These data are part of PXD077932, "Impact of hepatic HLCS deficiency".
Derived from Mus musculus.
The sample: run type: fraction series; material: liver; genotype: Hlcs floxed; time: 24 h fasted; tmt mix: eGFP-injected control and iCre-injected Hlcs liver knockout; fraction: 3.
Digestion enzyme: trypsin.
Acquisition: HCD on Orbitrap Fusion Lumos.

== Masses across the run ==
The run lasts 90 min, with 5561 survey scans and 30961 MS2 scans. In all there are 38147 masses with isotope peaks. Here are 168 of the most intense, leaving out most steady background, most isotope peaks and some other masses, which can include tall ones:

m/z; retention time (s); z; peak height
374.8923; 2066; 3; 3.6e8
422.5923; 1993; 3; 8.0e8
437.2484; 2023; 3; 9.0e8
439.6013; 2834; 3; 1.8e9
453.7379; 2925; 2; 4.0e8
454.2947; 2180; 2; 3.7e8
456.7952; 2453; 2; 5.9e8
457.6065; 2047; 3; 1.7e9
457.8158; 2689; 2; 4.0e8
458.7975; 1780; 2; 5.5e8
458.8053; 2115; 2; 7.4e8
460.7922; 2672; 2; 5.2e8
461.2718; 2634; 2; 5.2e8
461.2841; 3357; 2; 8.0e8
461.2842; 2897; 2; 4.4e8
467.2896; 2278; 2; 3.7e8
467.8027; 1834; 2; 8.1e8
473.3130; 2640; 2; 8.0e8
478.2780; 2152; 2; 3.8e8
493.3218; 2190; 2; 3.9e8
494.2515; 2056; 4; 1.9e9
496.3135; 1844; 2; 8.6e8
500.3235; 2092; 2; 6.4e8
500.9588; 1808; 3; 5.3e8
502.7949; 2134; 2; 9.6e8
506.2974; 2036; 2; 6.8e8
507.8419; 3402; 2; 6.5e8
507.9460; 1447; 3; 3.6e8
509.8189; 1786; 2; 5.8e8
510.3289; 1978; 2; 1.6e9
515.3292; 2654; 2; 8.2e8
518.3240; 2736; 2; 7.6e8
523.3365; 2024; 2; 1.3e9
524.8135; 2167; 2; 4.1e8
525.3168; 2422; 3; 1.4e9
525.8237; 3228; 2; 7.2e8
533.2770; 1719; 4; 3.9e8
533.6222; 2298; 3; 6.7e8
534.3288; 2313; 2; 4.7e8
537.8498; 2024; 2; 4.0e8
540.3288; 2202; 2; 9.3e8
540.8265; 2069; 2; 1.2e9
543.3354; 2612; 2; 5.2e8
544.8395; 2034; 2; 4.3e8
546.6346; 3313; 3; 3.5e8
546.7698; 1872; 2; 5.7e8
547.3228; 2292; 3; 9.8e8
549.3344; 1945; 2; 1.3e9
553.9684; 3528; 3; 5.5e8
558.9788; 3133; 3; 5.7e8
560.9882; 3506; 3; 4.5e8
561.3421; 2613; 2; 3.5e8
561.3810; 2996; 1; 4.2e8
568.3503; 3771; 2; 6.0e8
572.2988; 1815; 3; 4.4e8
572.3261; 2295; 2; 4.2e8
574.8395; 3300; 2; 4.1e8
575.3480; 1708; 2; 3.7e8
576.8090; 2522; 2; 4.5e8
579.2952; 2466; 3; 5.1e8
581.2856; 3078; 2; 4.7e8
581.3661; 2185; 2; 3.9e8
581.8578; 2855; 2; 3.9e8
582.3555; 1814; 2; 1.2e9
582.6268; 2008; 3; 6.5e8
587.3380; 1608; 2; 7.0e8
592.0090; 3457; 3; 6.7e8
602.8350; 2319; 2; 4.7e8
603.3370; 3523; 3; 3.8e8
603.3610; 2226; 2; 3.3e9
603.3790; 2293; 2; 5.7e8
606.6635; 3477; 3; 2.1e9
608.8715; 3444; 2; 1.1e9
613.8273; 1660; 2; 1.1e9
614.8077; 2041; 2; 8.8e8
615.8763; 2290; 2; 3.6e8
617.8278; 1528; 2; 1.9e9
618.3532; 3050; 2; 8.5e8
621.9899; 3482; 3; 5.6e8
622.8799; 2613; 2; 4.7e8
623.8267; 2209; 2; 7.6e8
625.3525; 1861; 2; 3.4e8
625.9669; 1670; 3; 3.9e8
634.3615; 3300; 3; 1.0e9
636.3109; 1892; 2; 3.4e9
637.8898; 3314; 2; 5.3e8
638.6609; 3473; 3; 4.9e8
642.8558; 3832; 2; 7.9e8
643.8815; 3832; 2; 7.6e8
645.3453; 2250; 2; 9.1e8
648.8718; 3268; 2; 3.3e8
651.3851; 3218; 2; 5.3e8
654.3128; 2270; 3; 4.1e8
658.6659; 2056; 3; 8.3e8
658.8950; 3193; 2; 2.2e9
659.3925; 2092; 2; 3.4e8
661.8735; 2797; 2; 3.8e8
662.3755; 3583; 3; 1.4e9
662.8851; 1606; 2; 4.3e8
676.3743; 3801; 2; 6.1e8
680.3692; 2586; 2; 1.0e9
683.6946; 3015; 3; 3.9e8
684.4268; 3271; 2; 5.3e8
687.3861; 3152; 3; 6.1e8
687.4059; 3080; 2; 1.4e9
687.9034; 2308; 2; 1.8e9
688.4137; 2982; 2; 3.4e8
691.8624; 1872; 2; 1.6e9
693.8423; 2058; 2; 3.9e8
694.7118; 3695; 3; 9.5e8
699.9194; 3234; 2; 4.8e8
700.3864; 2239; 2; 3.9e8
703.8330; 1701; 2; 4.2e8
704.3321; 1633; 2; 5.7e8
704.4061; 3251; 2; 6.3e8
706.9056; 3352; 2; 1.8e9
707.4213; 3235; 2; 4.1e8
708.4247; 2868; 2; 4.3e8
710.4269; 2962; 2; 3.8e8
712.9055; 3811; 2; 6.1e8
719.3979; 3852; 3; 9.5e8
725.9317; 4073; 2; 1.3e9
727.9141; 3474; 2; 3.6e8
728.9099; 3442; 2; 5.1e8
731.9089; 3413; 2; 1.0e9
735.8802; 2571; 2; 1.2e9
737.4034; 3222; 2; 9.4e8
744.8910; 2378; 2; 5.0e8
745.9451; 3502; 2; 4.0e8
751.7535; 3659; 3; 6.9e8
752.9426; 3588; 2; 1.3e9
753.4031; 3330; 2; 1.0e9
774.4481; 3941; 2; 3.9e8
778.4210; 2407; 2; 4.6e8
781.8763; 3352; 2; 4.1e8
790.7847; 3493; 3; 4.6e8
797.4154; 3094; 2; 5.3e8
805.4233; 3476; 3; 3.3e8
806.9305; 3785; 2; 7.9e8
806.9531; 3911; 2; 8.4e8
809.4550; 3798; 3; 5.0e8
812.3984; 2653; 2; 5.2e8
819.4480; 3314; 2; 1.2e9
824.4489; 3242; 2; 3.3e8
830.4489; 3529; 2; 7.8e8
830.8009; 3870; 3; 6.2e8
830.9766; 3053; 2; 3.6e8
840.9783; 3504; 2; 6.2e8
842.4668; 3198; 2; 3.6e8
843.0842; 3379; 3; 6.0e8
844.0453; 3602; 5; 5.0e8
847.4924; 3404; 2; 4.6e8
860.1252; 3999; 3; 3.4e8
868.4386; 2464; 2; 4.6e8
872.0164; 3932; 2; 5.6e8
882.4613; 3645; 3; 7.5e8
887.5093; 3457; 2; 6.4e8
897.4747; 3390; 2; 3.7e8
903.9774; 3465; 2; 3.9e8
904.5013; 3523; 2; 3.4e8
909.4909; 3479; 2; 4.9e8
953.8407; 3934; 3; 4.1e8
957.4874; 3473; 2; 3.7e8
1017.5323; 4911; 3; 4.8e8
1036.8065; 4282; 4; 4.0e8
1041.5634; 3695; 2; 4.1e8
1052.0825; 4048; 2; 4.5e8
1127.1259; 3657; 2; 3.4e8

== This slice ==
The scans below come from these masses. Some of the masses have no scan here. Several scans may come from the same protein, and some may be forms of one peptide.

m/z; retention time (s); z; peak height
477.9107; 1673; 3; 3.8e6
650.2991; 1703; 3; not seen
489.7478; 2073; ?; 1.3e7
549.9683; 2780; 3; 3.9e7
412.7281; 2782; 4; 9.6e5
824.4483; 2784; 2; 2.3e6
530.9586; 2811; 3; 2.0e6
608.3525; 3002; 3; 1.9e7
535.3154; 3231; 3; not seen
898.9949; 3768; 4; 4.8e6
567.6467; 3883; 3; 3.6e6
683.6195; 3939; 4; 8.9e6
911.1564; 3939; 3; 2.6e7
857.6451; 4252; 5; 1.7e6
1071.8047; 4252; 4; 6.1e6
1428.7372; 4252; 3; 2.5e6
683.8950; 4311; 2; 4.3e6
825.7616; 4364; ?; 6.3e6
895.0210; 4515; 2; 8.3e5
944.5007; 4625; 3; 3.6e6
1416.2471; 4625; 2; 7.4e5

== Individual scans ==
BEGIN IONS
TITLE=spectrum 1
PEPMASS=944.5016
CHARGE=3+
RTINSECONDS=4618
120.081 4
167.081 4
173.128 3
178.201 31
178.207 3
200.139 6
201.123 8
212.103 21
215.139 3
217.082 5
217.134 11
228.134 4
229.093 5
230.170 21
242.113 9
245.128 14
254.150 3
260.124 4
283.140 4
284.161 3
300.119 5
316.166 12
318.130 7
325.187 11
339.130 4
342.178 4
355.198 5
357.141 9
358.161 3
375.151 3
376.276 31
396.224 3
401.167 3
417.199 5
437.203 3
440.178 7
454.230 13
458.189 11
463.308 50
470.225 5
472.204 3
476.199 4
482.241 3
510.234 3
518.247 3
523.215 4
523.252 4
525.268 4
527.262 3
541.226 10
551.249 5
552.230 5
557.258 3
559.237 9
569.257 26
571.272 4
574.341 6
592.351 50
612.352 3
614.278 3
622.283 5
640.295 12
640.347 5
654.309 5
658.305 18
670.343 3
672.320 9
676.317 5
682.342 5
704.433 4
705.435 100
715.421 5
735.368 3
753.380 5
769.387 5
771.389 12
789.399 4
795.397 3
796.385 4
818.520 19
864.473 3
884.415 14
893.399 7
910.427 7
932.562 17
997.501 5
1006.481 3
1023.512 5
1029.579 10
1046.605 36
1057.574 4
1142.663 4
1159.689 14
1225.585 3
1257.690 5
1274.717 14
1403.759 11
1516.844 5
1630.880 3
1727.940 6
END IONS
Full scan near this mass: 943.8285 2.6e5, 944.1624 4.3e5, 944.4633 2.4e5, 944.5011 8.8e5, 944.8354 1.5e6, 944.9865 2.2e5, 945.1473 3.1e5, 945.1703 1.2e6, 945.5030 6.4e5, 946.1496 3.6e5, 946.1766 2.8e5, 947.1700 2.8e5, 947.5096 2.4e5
Possible peptides:
1. VTTDTGTIPFAPNLEDINNILESK(tmt) 99%
Protein: Cordon-bleu protein-like 1 (Cobll1, Q3UMF0)
Peak identities: [(120.081, "imm F"), (173.128, "a2"), (200.139, "int NL-28"), (201.123, "b2"), (212.103, "int PN"), (215.139, "int TI"), (217.082, "int TD"), (217.134, "int PF-28"), (228.134, "int NL"), (229.093, "int NN"), (230.170, "intact tag"), (242.113, "int TGT-18"), (245.128, "int PF"), (260.124, "int TGT"), (283.140, "int APN"), (284.161, "b3-18"), (300.119, "int TTD-18"), (316.166, "int PFA"), (318.130, "int TTD"), (325.187, "int PNL"), (342.178, "int INN"), (358.161, "int LED"), (375.151, "int TDTG"), (376.276, "y1"), (396.224, "int APNL"), (417.199, "b4"), (454.230, "int PNLE"), (463.308, "y2"), (472.204, "int NLED"), (518.247, "b5"), (527.262, "int PFAPN"), (557.258, "b6-18"), (569.257, "int PNLED"), (574.341, "y3-18"), (592.351, "y3"), (640.347, "int PFAPNL"), (658.305, "b7-18"), (676.317, "b7"), (682.342, "int PNLEDI"), (705.435, "y4"), (771.389, "b8-18"), (789.399, "b8"), (818.520, "y5"), (864.473, "y13^2"), (932.562, "y6"), (1029.579, "y7-17"), (1046.605, "y7"), (1142.663, "y8-17"), (1159.689, "y8"), (1257.690, "y9-17"), (1274.717, "y9"), (1403.759, "y10"), (1516.844, "y11"), (1630.880, "y12"), (1727.940, "y13")]

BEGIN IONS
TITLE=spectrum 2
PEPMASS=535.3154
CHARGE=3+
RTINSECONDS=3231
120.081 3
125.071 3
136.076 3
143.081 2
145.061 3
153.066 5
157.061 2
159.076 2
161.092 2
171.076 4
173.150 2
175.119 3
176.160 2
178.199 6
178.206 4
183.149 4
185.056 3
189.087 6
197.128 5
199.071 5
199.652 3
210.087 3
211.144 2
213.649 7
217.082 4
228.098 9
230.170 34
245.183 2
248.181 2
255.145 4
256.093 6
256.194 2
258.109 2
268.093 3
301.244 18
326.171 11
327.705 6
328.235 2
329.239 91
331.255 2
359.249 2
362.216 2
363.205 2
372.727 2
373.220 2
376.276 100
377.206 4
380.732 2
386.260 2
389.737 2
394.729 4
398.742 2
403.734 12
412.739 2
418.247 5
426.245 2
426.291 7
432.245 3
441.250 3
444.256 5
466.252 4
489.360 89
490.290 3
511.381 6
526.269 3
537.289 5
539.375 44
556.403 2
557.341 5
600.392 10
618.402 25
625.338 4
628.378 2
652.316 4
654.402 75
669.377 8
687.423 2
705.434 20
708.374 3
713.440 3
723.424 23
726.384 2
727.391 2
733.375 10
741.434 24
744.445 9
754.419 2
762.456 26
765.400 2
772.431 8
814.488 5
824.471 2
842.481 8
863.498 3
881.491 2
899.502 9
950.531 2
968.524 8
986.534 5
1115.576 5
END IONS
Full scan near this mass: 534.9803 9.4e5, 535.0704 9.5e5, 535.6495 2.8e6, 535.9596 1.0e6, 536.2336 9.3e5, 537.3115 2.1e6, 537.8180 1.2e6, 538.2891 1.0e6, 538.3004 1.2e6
Possible peptides:
1. (tmt)-VPLDSTGSELK(tmt) 99%
Protein: Ubiquitin domain-containing protein UBFD1 (Ubfd1, Q78JW9)
Peak identities: [(145.061, "int GS"), (159.076, "int TG"), (161.092, "int ST-28"), (171.076, "int ST-18"), (183.149, "int PL-28"), (189.087, "int ST"), (199.071, "int SE-18"), (211.144, "int PL"), (217.082, "int SE"), (230.170, "intact tag"), (245.183, "y2^2"), (301.244, "a1"), (326.171, "int PLD"), (329.239, "b1"), (359.249, "y1-17"), (372.727, "y5-18^2"), (373.220, "y5-17^2"), (376.276, "y1"), (426.291, "b2"), (489.360, "y2"), (511.381, "a3"), (539.375, "b3"), (600.392, "y3-18"), (618.402, "y3"), (654.402, "b4"), (687.423, "y4-18"), (705.434, "y4"), (713.440, "a5"), (723.424, "b5-18"), (741.434, "b5"), (744.445, "y5-18"), (762.456, "y5"), (814.488, "a6"), (824.471, "b6-18"), (842.481, "b6"), (863.498, "y6"), (881.491, "b7-18"), (899.502, "b7"), (950.531, "y7"), (968.524, "b8-18"), (986.534, "b8"), (1115.576, "b9")]

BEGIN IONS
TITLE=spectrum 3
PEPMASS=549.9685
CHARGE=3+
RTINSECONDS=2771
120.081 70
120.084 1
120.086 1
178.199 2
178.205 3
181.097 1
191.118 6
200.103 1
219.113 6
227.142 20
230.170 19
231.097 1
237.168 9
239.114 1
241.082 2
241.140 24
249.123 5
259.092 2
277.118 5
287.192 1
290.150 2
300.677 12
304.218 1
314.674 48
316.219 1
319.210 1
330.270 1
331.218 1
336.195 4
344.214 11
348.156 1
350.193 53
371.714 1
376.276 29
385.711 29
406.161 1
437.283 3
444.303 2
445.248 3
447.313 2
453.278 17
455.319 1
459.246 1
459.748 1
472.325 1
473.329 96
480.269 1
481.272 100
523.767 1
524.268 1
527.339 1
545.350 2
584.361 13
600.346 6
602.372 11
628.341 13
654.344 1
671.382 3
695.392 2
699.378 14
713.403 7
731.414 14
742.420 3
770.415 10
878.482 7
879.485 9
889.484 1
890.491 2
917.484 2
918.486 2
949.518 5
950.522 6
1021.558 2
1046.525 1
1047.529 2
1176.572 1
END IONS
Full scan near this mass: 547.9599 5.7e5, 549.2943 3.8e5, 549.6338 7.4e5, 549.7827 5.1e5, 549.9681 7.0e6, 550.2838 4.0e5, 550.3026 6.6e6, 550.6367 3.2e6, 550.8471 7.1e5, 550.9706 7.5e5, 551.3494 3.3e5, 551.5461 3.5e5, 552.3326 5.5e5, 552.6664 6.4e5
Possible peptides:
1. (tmt)-GGHFAAFEEPK(tmt) 99%
Protein: Epoxide hydrolase 1 (Ephx1, Q9D379)
Peak identities: [(120.081, "imm F"), (191.118, "int FA-28"), (219.113, "int FA"), (230.170, "intact tag"), (231.097, "int EE-28"), (237.168, "y2^2"), (241.082, "int EE-18"), (241.140, "b3^2"), (249.123, "int FE-28"), (259.092, "int EE"), (277.118, "int FE"), (287.192, "b1"), (290.150, "int FAA"), (314.674, "b4^2"), (316.219, "a2"), (344.214, "b2"), (348.156, "int AFE"), (350.193, "b5^2"), (376.276, "y1"), (385.711, "b6^2"), (406.161, "int FEE"), (453.278, "a3"), (455.319, "y2-18"), (459.246, "b7^2"), (459.748, "b7^2 iso1"), (473.329, "y2"), (481.272, "b3"), (523.767, "b8^2"), (524.268, "b8^2 iso1"), (584.361, "y3-18"), (600.346, "a4"), (602.372, "y3"), (628.341, "b4"), (671.382, "a5"), (699.378, "b5"), (713.403, "y4-18"), (731.414, "y4"), (742.420, "a6"), (770.415, "b6"), (878.482, "y5"), (889.484, "a7"), (917.484, "b7"), (949.518, "y6"), (1046.525, "b8")]

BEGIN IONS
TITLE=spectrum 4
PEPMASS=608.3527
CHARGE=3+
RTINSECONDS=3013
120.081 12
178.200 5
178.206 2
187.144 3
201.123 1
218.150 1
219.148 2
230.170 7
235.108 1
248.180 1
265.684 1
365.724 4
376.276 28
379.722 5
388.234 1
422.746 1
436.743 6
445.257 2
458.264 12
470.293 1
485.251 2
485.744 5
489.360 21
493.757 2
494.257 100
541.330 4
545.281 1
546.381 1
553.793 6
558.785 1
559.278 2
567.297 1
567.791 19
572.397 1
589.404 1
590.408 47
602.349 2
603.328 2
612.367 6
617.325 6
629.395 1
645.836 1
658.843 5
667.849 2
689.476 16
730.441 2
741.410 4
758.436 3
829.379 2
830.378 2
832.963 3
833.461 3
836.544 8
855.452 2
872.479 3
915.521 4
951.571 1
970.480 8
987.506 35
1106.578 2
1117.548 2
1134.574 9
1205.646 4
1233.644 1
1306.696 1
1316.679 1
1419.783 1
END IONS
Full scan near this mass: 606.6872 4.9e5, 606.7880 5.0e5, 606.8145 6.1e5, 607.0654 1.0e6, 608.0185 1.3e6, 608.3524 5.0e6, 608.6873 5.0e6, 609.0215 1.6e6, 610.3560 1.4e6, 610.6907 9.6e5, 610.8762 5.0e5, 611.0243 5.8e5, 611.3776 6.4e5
Possible peptides:
1. (tmt)-RTAAENDFVTLK(tmt) 99%
Protein: Keratin, type II cytoskeletal 2 epidermal (KRT2, P35908, Homo sapiens) (or a close relative), a common contaminant
Peak identities: [(120.081, "imm F"), (201.123, "int VT"), (230.170, "intact tag"), (376.276, "y1"), (379.722, "b5^2"), (436.743, "b6^2"), (470.293, "b2-17"), (485.251, "b7-18^2"), (485.744, "b7-17^2"), (489.360, "y2"), (494.257, "b7^2"), (541.330, "b3-17"), (558.785, "b8-18^2"), (559.278, "b8-17^2"), (567.791, "b8^2"), (572.397, "y3-18"), (590.408, "y3"), (602.349, "prec-18^3"), (612.367, "b4-17"), (617.325, "b9^2"), (629.395, "b4"), (658.843, "b10-18^2"), (667.849, "b10^2"), (689.476, "y4"), (730.441, "a5"), (741.410, "b5-17"), (758.436, "b5"), (836.544, "y5"), (855.452, "b6-17"), (872.479, "b6"), (951.571, "y6"), (970.480, "b7-17"), (987.506, "b7"), (1106.578, "a8"), (1117.548, "b8-17"), (1134.574, "b8"), (1205.646, "a9"), (1233.644, "b9"), (1316.679, "b10-18")]

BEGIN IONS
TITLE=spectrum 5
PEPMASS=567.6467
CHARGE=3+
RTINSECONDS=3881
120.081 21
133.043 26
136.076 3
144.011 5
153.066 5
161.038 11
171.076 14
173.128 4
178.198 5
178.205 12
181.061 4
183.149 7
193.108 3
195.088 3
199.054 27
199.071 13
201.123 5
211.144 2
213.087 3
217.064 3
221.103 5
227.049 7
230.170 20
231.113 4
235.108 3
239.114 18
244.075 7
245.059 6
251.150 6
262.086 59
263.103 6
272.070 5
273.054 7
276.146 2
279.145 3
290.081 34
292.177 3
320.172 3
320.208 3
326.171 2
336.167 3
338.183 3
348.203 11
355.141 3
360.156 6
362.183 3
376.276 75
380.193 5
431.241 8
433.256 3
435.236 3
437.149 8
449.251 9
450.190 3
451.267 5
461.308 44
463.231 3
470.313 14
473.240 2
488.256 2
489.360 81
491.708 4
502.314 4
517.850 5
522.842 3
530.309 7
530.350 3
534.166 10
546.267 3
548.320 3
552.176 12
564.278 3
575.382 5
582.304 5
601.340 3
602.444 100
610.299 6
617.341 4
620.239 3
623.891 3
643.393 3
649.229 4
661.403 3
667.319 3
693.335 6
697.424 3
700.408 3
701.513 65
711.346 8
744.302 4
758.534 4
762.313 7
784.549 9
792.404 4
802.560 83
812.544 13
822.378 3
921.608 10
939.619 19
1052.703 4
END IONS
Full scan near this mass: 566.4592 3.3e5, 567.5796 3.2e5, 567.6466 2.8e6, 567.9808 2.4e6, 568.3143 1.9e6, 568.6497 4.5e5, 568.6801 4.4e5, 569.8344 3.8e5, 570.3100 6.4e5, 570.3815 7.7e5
Possible peptides:
1. C(cam)EFDPLHTVLLK(tmt) 99%
Protein: Cordon-bleu protein-like 1 (Cobll1, Q3UMF0)
Peak identities: [(120.081, "imm F"), (133.043, "a1"), (173.128, "int TV-28"), (183.149, "int PL-28"), (201.123, "int TV"), (211.144, "int PL"), (213.087, "int DP"), (221.103, "int HT-18"), (230.170, "intact tag"), (235.108, "int FD-28"), (239.114, "int HT"), (251.150, "int LH"), (262.086, "a2"), (263.103, "int FD"), (272.070, "b2-18"), (290.081, "b2"), (320.172, "int HTV-18"), (326.171, "int DPL"), (338.183, "int HTV"), (348.203, "int PLH"), (360.156, "int FDP"), (376.276, "y1"), (437.149, "b3"), (449.251, "int PLHT"), (450.190, "b7^2"), (451.267, "int LHTV"), (461.308, "y6-18^2"), (463.231, "int DPLH"), (470.313, "y6^2"), (473.240, "int FDPL"), (489.360, "y2"), (491.708, "b8-18^2"), (517.850, "y7-18^2"), (534.166, "b4-18"), (548.320, "int PLHTV"), (552.176, "b4"), (575.382, "y8^2"), (602.444, "y3"), (623.891, "y9-18^2"), (649.229, "b5"), (661.403, "int PLHTVL"), (697.424, "y10-18^2"), (701.513, "y4"), (744.302, "b6-18"), (762.313, "b6"), (784.549, "y5-18"), (802.560, "y5"), (921.608, "y6-18"), (939.619, "y6"), (1052.703, "y7")]

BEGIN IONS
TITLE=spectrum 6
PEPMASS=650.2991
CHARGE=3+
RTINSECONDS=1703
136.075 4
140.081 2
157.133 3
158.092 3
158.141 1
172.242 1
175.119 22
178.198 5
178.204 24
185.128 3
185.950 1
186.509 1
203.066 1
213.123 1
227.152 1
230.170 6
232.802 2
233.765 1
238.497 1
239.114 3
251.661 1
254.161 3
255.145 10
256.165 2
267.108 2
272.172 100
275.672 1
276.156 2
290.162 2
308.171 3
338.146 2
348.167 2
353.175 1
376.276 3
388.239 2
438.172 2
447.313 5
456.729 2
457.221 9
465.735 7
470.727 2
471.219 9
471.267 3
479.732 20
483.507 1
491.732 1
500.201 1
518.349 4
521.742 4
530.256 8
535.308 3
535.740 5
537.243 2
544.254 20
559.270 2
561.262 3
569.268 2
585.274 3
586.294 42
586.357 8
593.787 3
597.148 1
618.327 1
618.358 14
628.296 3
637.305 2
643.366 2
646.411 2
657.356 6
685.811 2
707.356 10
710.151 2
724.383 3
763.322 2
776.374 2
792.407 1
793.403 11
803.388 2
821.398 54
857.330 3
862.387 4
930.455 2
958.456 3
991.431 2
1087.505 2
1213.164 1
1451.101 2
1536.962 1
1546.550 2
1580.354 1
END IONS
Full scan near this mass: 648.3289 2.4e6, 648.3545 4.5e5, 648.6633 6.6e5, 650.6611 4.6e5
Possible peptides:
1. (tmt)-GTFDGNHEVSN(deam)SSDPR 98%
Protein: Cordon-bleu protein-like 1 (Cobll1, Q3UMF0)
Peak identities: [(158.092, "y1-17"), (175.119, "y1"), (203.066, "int SN(deam)"), (230.170, "intact tag"), (239.114, "int HE-28"), (254.161, "y2-18"), (255.145, "y2-17"), (267.108, "int HE"), (272.172, "y2"), (388.239, "b2"), (438.172, "int GNHE"), (470.727, "b7-18^2"), (471.219, "b7-17^2"), (479.732, "b7^2"), (535.308, "b3"), (535.740, "b8-17^2"), (544.254, "b8^2"), (561.262, "y5"), (585.274, "b9-17^2"), (593.787, "b9^2"), (628.296, "b10-18^2"), (637.305, "b10^2"), (685.811, "b11-18^2"), (707.356, "b5"), (763.322, "y7"), (793.403, "a6"), (803.388, "b6-18"), (821.398, "b6"), (862.387, "y8"), (958.456, "b7"), (991.431, "y9"), (1087.505, "b8")]

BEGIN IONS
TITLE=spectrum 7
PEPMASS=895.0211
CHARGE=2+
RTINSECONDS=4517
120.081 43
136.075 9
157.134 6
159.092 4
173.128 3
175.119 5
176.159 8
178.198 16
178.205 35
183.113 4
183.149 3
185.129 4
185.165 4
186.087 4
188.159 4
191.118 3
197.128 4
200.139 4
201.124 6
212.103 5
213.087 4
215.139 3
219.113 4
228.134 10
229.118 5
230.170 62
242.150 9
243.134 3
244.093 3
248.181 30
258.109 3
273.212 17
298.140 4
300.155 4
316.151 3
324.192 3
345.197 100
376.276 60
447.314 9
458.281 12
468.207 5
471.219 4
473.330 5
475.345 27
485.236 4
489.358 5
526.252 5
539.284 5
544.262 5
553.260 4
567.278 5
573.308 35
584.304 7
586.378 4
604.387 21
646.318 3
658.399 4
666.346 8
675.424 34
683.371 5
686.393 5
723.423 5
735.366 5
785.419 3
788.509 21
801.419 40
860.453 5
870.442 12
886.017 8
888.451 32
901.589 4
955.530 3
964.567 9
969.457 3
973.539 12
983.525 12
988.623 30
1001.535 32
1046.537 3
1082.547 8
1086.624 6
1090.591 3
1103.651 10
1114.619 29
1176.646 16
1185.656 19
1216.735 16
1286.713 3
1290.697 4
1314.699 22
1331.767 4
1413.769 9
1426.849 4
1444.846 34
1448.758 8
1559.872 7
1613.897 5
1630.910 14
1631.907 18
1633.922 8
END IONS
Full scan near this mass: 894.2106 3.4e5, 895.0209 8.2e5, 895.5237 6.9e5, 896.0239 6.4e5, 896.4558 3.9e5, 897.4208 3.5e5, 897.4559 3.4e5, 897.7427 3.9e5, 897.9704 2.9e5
Possible peptides:
1. (tmt)-N(deam)LDLDSIIAEVK(tmt) 99%
Protein: Keratin, type II cytoskeletal 2 epidermal (KRT2, P35908, Homo sapiens) (or a close relative), a common contaminant
Peak identities: [(157.134, "int IA-28"), (173.128, "int SI-28"), (183.113, "int SI-18"), (185.129, "int IA"), (201.124, "int SI"), (229.118, "int LD"), (230.170, "intact tag"), (298.140, "int LDS-18"), (300.155, "int AEV"), (316.151, "int LDS"), (345.197, "b1"), (376.276, "y1"), (458.281, "b2"), (475.345, "y2"), (573.308, "b3"), (586.378, "y3-18"), (604.387, "y3"), (658.399, "y4-17"), (675.424, "y4"), (686.393, "b4"), (788.509, "y5"), (801.419, "b5"), (860.453, "a6"), (870.442, "b6-18"), (886.017, "prec-18^2"), (888.451, "b6"), (901.589, "y6"), (973.539, "a7"), (983.525, "b7-18"), (988.623, "y7"), (1001.535, "b7"), (1086.624, "y8-17"), (1103.651, "y8"), (1114.619, "b8"), (1185.656, "b9"), (1216.735, "y9"), (1314.699, "b10"), (1331.767, "y10"), (1413.769, "b11"), (1444.846, "y11")]

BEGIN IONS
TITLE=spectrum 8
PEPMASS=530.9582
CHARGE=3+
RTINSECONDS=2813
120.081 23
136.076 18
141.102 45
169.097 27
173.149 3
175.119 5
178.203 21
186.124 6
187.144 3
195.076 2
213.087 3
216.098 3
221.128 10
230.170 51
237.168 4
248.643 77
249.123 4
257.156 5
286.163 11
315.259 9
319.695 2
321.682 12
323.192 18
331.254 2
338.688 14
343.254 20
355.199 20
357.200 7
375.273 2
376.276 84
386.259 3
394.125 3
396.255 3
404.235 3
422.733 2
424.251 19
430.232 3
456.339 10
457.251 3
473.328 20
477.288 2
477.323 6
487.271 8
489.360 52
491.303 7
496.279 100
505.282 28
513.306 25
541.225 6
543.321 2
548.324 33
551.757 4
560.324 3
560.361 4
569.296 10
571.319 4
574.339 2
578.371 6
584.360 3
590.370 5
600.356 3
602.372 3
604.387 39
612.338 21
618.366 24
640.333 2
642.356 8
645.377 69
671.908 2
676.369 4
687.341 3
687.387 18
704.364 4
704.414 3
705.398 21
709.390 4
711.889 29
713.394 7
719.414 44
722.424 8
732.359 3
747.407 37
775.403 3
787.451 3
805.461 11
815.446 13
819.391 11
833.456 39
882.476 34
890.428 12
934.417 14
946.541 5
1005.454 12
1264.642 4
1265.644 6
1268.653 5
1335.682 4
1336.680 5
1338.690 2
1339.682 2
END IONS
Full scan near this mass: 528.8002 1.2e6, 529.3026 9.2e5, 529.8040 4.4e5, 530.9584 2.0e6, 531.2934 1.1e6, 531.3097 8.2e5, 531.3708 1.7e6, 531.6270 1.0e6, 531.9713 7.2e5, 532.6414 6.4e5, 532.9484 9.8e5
Compared with scan 3, this peptide measures about 57.03 Da lighter. Recurring here: scan 3's y1, y2, y2^2 and y3. Moved by the same mass, divided by the ion's charge: that scan's b3 to 424.251 (b2 here), b4 to 571.319 (b3 here), b4^2 to 286.163 (b3^2 here), b5 to 642.356 (b4 here), b5^2 to 321.682 (b4^2 here).
Possible peptides:
1. (tmt)-GHFAAFEEPK(tmt) 50%
Protein: Epoxide hydrolase 1 (Ephx1, Q9D379), if the peptide is right
Peak identities: [(120.081, "imm F"), (230.170, "intact tag"), (237.168, "y2^2"), (286.163, "b3^2"), (321.682, "b4^2"), (357.200, "b5^2"), (376.276, "y1"), (396.255, "a2"), (424.251, "b2"), (473.328, "y2"), (543.321, "a3"), (571.319, "b3"), (584.360, "y3-18"), (602.372, "y3"), (642.356, "b4"), (713.394, "b5")]

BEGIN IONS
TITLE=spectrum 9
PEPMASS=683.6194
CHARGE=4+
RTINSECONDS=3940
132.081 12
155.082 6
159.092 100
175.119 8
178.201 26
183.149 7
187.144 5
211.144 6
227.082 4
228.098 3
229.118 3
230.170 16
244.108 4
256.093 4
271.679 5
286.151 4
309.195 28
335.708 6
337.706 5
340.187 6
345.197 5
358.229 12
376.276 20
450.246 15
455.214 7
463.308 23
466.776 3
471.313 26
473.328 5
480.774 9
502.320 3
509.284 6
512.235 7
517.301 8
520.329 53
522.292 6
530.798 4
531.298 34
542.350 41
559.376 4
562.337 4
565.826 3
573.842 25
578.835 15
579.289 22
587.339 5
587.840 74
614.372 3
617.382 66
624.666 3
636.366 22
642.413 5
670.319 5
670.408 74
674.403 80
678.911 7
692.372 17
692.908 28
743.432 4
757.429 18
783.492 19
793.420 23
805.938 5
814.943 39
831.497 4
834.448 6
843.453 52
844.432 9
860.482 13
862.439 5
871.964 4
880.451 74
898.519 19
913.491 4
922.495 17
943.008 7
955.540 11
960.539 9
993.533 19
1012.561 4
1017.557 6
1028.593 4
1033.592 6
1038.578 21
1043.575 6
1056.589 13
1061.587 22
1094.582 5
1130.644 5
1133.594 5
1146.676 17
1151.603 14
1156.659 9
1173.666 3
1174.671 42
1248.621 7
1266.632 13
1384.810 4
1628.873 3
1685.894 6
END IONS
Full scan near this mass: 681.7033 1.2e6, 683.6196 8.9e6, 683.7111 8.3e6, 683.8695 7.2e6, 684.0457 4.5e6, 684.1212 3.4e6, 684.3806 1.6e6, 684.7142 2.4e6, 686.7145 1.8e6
Possible peptides:
1. (tmt)-DK(tmt)EETLPLEDGWWGPGSK(tmt) 99%
Protein: Epoxide hydrolase 1 (Ephx1, Q9D379)
Peak identities: [(155.082, "int GP"), (159.092, "imm W"), (183.149, "int LP-28"), (211.144, "int LP"), (230.170, "intact tag"), (244.108, "int GW"), (309.195, "y4^2"), (337.706, "y5^2"), (340.187, "int PLE"), (345.197, "b1"), (376.276, "y1"), (455.214, "int PLED"), (463.308, "y2"), (480.774, "b4^2"), (502.320, "y3-18"), (512.235, "int PLEDG"), (520.329, "y3"), (522.292, "b5-18^2"), (531.298, "b5^2"), (578.835, "b6-18^2"), (587.840, "b6^2"), (617.382, "y4"), (636.366, "b7^2"), (674.403, "y5"), (692.908, "b8^2"), (757.429, "b9^2"), (805.938, "b10-18^2"), (814.943, "b10^2"), (831.497, "b3"), (834.448, "b11-18^2"), (843.453, "b11^2"), (860.482, "y6"), (960.539, "b4"), (1033.592, "a5"), (1043.575, "b5-18"), (1061.587, "b5"), (1146.676, "a6"), (1156.659, "b6-18"), (1174.671, "b6"), (1384.810, "b8"), (1628.873, "b10"), (1685.894, "b11")]

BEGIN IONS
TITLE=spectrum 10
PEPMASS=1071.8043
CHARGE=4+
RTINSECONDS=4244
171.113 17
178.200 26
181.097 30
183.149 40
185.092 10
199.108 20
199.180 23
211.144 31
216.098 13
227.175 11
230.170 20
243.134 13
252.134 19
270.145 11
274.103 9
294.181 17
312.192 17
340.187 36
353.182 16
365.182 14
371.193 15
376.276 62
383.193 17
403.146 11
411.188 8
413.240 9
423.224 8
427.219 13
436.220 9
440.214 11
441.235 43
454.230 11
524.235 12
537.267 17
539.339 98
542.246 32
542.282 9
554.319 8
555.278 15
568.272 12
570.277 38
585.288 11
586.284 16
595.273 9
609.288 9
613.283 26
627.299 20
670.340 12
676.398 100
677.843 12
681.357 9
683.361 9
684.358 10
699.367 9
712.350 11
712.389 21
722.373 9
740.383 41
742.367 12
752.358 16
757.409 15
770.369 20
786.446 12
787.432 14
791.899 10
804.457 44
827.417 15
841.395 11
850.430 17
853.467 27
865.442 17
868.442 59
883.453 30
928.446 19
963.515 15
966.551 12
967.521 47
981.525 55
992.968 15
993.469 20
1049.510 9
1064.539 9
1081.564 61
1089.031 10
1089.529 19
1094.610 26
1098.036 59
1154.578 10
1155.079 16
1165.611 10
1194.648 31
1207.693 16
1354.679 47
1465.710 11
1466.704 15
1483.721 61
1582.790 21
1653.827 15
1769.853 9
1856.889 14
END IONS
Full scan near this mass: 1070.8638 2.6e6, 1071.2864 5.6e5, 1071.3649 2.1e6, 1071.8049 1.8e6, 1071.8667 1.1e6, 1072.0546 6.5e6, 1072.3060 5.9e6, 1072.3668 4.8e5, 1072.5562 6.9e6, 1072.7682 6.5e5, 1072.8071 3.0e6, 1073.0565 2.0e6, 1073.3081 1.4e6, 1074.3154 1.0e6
Possible peptides:
1. IIPTLEEGLQLPSPTATSQLPLESDAVEC(cam)LNYQHYK(tmt) 99%
Protein: Heterogeneous nuclear ribonucleoprotein K (Hnrnpk, P61979)
Peak identities: [(171.113, "int GL"), (181.097, "int PT-18"), (183.149, "int IP-28"), (185.092, "int PS"), (199.108, "int PT"), (199.180, "a2"), (211.144, "int IP"), (216.098, "int SQ"), (227.175, "b2"), (230.170, "intact tag"), (243.134, "int LE"), (252.134, "int PTA-18"), (270.145, "int PTA"), (274.103, "int SDA"), (294.181, "int IPT-18"), (312.192, "int IPT"), (340.187, "int PLE"), (371.193, "int PTAT"), (376.276, "y1"), (383.193, "int PSPT"), (403.146, "int ESDA"), (427.219, "int PLES"), (441.235, "int PTLE"), (454.230, "int PSPTA"), (539.339, "y2"), (542.246, "int PLESD"), (555.278, "int PSPTAT"), (570.277, "int PTLEE"), (586.284, "int PTATSQ"), (613.283, "int PLESDA"), (627.299, "int PTLEEG"), (676.398, "y3"), (677.843, "y8^2"), (742.367, "y9^2"), (786.446, "y4-18"), (787.432, "y4-17"), (791.899, "y10^2"), (804.457, "y4"), (827.417, "y11^2"), (853.467, "b8"), (928.446, "y13^2"), (966.551, "b9"), (967.521, "y5"), (992.968, "y14^2"), (993.469, "y14^2 iso1"), (1049.510, "y15^2"), (1064.539, "y6-17"), (1081.564, "y6"), (1089.031, "y16-18^2"), (1089.529, "y16-17^2"), (1094.610, "b10"), (1098.036, "y16^2"), (1154.578, "y17^2"), (1155.079, "y17^2 iso1"), (1194.648, "y7"), (1207.693, "b11"), (1354.679, "y8"), (1465.710, "y9-18"), (1466.704, "y9-17"), (1483.721, "y9"), (1582.790, "y10"), (1653.827, "y11")]

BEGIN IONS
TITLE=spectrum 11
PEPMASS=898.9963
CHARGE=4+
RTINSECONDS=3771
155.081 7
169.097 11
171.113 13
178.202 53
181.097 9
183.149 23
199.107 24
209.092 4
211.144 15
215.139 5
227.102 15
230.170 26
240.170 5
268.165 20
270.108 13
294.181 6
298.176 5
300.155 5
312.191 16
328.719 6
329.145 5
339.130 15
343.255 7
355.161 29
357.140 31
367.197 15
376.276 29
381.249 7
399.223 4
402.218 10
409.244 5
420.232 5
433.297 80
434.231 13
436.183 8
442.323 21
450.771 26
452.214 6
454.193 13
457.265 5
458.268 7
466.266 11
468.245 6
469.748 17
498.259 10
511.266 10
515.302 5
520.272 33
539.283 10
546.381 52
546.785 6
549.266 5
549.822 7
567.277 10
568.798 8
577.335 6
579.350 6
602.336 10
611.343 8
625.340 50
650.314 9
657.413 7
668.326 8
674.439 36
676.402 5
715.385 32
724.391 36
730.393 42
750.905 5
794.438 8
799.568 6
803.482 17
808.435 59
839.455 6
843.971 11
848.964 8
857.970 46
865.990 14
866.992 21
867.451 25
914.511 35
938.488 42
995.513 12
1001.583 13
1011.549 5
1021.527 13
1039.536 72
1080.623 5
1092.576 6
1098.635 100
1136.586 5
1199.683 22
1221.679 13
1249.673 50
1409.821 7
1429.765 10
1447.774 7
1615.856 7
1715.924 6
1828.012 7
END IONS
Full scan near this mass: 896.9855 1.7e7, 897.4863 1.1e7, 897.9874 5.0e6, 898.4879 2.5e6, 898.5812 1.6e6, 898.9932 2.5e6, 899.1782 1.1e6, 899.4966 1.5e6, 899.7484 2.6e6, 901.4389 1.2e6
Possible peptides:
1. (tmt)-GDLSQHATPLPTPAVLPGDSPITPTPEQIGK(tmt) 99%
Protein: Target of Myb1 membrane trafficking protein (Tom1, O88746)
Peak identities: [(155.081, "int PG"), (169.097, "int PA"), (171.113, "int AV"), (181.097, "int TP-18"), (183.149, "int PL-28"), (199.107, "int TP"), (209.092, "int PE-18"), (211.144, "int PL"), (215.139, "int IT"), (227.102, "int PE"), (230.170, "intact tag"), (268.165, "int PAV"), (270.108, "int PGD"), (294.181, "int TPL-18"), (298.176, "int SPI"), (300.155, "int TPT"), (312.191, "int TPL"), (355.161, "int PEQ"), (357.140, "int PGDS"), (367.197, "int PTPA"), (376.276, "y1"), (381.249, "int PAVL"), (399.223, "int SPIT"), (402.218, "b2"), (409.244, "int TPLP"), (433.297, "y2"), (434.231, "b6^2"), (450.771, "y6^2"), (454.193, "int PGDSP"), (466.266, "int PTPAV"), (468.245, "int PEQI"), (469.748, "b7^2"), (511.266, "b8-18^2"), (515.302, "b3"), (520.272, "b8^2"), (546.381, "y3"), (549.822, "y8^2"), (567.277, "int PGDSPI"), (568.798, "b9^2"), (577.335, "int PLPTPA"), (579.350, "int PTPAVL"), (602.336, "b4"), (625.340, "b10^2"), (657.413, "y4-17"), (674.439, "y4"), (715.385, "b12-18^2"), (724.391, "b12^2"), (730.393, "b5"), (803.482, "y5"), (808.435, "b14^2"), (839.455, "a6"), (848.964, "b15-18^2"), (857.970, "b15^2"), (867.451, "b6"), (914.511, "b16^2"), (938.488, "b7"), (1001.583, "y7"), (1021.527, "b8-18"), (1039.536, "b8"), (1080.623, "y8-18"), (1092.576, "b20^2"), (1098.635, "y8"), (1136.586, "b9"), (1199.683, "y9"), (1221.679, "a10"), (1249.673, "b10"), (1409.821, "y11"), (1429.765, "b12-18"), (1447.774, "b12"), (1615.856, "b14"), (1828.012, "b16")]

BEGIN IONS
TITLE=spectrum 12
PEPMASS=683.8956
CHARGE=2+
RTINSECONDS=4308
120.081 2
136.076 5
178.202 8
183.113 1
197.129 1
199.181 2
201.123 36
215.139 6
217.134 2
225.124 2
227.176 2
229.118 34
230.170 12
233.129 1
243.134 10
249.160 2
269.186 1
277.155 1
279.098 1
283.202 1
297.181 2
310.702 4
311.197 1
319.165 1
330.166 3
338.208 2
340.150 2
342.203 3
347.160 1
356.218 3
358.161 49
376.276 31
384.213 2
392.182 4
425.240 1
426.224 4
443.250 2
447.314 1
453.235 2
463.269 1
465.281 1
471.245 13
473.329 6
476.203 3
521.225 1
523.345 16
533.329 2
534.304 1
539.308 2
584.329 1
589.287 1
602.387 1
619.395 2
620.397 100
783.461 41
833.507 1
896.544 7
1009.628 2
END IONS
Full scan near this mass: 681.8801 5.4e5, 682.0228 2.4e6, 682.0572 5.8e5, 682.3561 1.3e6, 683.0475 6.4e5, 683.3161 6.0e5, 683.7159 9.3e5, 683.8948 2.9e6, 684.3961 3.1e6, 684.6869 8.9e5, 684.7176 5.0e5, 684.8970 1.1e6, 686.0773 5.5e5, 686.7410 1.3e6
Possible peptides:
1. DLELLYPFK(tmt) 99%
Protein: Epoxide hydrolase 1 (Ephx1, Q9D379)
Peak identities: [(120.081, "imm F"), (136.076, "imm Y"), (199.181, "int LL-28"), (201.123, "a2"), (215.139, "int LE-28"), (225.124, "int LE-18"), (227.176, "int LL"), (229.118, "b2"), (230.170, "intact tag"), (243.134, "int LE"), (249.160, "int LY-28"), (277.155, "int LY"), (330.166, "a3"), (338.208, "int LEL-18"), (340.150, "b3-18"), (356.218, "int LEL"), (358.161, "b3"), (376.276, "y1"), (443.250, "a4"), (453.235, "b4-18"), (471.245, "b4"), (523.345, "y2"), (584.329, "b5"), (602.387, "y3-18"), (620.397, "y3"), (783.461, "y4"), (896.544, "y5"), (1009.628, "y6")]

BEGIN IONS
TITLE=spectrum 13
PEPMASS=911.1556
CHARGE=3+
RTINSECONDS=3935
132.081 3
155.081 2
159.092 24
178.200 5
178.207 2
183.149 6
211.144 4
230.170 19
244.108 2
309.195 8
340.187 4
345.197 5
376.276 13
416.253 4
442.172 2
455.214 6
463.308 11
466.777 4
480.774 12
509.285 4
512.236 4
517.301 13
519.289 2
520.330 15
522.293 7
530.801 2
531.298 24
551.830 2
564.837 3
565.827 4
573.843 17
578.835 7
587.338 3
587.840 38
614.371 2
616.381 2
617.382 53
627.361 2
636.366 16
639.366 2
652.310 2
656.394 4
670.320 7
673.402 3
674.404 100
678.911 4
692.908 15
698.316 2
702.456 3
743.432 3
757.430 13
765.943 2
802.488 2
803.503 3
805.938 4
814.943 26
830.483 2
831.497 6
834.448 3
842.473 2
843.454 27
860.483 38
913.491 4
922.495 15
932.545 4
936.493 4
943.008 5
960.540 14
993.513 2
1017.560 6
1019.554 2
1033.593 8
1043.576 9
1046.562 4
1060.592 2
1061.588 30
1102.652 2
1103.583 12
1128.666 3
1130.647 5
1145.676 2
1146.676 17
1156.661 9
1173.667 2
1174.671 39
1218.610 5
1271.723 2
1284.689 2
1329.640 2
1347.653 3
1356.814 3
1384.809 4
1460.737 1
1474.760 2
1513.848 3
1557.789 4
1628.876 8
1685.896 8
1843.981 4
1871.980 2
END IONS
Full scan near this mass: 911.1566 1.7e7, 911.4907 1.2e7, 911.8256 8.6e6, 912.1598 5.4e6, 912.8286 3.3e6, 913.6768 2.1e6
The same neutral mass as scan 9, at another charge and at about the same time. The peaks in common include scan 9's b11^2, y1, y2, y3, y4, y4^2, y5 and y6.
Possible peptides:
1. (tmt)-DK(tmt)EETLPLEDGWWGPGSK(tmt) 99%
Protein: Epoxide hydrolase 1 (Ephx1, Q9D379)
Peak identities: [(155.081, "int GP"), (159.092, "imm W"), (183.149, "int LP-28"), (211.144, "int LP"), (230.170, "intact tag"), (244.108, "int GW"), (309.195, "y4^2"), (340.187, "int PLE"), (345.197, "b1"), (376.276, "y1"), (416.253, "b3^2"), (455.214, "int PLED"), (463.308, "y2"), (480.774, "b4^2"), (512.236, "int PLEDG"), (520.330, "y3"), (522.293, "b5-18^2"), (531.298, "b5^2"), (578.835, "b6-18^2"), (587.840, "b6^2"), (617.382, "y4"), (627.361, "b7-18^2"), (636.366, "b7^2"), (656.394, "y5-18"), (674.404, "y5"), (692.908, "b8^2"), (698.316, "int PLEDGW"), (702.456, "b2"), (757.430, "b9^2"), (803.503, "a3"), (805.938, "b10-18^2"), (814.943, "b10^2"), (831.497, "b3"), (834.448, "b11-18^2"), (842.473, "y6-18"), (843.454, "b11^2"), (860.483, "y6"), (932.545, "a4"), (936.493, "b12^2"), (960.540, "b4"), (1033.593, "a5"), (1043.576, "b5-18"), (1046.562, "y7"), (1061.588, "b5"), (1103.583, "y8"), (1146.676, "a6"), (1156.661, "b6-18"), (1174.671, "b6"), (1218.610, "y9"), (1271.723, "b7"), (1329.640, "y10-18"), (1347.653, "y10"), (1356.814, "a8"), (1384.809, "b8"), (1460.737, "y11"), (1513.848, "b9"), (1557.789, "y12"), (1628.876, "b10"), (1685.896, "b11"), (1843.981, "a12"), (1871.980, "b12")]

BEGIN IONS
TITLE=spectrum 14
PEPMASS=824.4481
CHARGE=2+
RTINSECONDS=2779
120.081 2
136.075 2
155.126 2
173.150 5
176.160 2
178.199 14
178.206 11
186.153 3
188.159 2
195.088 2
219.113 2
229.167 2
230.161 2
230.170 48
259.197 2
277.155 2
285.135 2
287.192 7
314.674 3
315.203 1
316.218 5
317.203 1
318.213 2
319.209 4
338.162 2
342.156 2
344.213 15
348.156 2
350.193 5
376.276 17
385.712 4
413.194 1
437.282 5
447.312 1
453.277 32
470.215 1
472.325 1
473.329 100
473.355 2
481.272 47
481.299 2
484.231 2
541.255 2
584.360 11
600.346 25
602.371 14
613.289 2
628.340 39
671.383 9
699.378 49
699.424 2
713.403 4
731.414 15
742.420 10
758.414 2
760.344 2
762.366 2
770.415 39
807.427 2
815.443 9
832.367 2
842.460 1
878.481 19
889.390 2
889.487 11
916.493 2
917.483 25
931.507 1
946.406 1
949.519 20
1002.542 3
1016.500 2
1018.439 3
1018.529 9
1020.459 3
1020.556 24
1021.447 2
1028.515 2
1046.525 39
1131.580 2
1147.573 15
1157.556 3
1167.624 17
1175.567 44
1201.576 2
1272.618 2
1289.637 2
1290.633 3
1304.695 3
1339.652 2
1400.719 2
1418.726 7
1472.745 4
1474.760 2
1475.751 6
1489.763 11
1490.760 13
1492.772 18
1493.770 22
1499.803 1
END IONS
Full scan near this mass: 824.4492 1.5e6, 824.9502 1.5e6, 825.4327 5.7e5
The same neutral mass as scan 3, in a different charge state and at about the same time. Recurring here: that scan's b7, b8, y1, y2, y3, y4, y5 and y6.
Possible peptides:
1. (tmt)-GGHFAAFEEPK(tmt) 99%
Protein: Epoxide hydrolase 1 (Ephx1, Q9D379)
Peak identities: [(120.081, "imm F"), (195.088, "int GH"), (219.113, "int FA"), (230.170, "intact tag"), (259.197, "a1"), (285.135, "int HF"), (287.192, "b1"), (316.218, "a2"), (342.156, "int GHF"), (344.213, "b2"), (348.156, "int AFE"), (350.193, "b5^2"), (376.276, "y1"), (385.712, "b6^2"), (413.194, "int GHFA"), (453.277, "a3"), (473.329, "y2"), (481.272, "b3"), (584.360, "y3-18"), (600.346, "a4"), (602.371, "y3"), (628.340, "b4"), (671.383, "a5"), (699.378, "b5"), (713.403, "y4-18"), (731.414, "y4"), (742.420, "a6"), (770.415, "b6"), (815.443, "prec-18^2"), (878.481, "y5"), (889.487, "a7"), (917.483, "b7"), (931.507, "y6-18"), (949.519, "y6"), (1002.542, "y7-18"), (1018.529, "a8"), (1020.556, "y7"), (1028.515, "b8-18"), (1046.525, "b8"), (1147.573, "a9"), (1157.556, "b9-18"), (1167.624, "y8"), (1175.567, "b9"), (1272.618, "b10"), (1304.695, "y9")]

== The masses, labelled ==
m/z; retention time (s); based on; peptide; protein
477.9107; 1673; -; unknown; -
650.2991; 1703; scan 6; (tmt)-GTFDGNHEVSN(deam)SSDPR; Cobll1
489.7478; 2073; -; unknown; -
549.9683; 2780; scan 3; (tmt)-GGHFAAFEEPK(tmt); Ephx1
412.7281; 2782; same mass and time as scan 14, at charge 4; (tmt)-GGHFAAFEEPK(tmt); Ephx1
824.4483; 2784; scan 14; (tmt)-GGHFAAFEEPK(tmt); Ephx1
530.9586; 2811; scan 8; (tmt)-GHFAAFEEPK(tmt) (uncertain); Ephx1, if the peptide is right
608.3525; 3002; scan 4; (tmt)-RTAAENDFVTLK(tmt); KRT2 of Homo sapiens (or a close relative), a contaminant
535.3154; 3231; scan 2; (tmt)-VPLDSTGSELK(tmt); Ubfd1
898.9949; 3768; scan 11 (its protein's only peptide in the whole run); (tmt)-GDLSQHATPLPTPAVLPGDSPITPTPEQIGK(tmt); Tom1 (rests on one peptide)
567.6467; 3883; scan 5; C(cam)EFDPLHTVLLK(tmt); Cobll1
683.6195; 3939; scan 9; (tmt)-DK(tmt)EETLPLEDGWWGPGSK(tmt); Ephx1
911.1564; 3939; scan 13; (tmt)-DK(tmt)EETLPLEDGWWGPGSK(tmt); Ephx1
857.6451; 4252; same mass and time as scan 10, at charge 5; IIPTLEEGLQLPSPTATSQLPLESDAVEC(cam)LNYQHYK(tmt); Hnrnpk
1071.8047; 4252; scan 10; IIPTLEEGLQLPSPTATSQLPLESDAVEC(cam)LNYQHYK(tmt); Hnrnpk
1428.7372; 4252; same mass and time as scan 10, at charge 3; IIPTLEEGLQLPSPTATSQLPLESDAVEC(cam)LNYQHYK(tmt); Hnrnpk
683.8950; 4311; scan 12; DLELLYPFK(tmt); Ephx1
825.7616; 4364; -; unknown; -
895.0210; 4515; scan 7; (tmt)-N(deam)LDLDSIIAEVK(tmt); KRT2 of Homo sapiens (or a close relative), a contaminant
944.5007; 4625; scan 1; VTTDTGTIPFAPNLEDINNILESK(tmt); Cobll1
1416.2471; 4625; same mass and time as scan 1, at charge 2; VTTDTGTIPFAPNLEDINNILESK(tmt); Cobll1

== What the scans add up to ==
- Scans 1, 5 and 6: 3 peptides of Cordon-bleu protein-like 1 (Cobll1, Q3UMF0). These scans cover residues 224-235, 695-710 and 911-934 of its 1273 residues.
- Scans 3, 9, 12, 13 and 14: 3 peptides of Epoxide hydrolase 1 (Ephx1, Q9D379). These scans cover residues 22-39, 278-286 and 429-439 of its 455 residues. Scan 8 may belong here too.
- Scans 4 and 7: 2 peptides of Keratin, type II cytoskeletal 2 epidermal (KRT2, P35908, Homo sapiens), a common contaminant. These scans cover residues 275-286 and 342-353 of its 639 residues.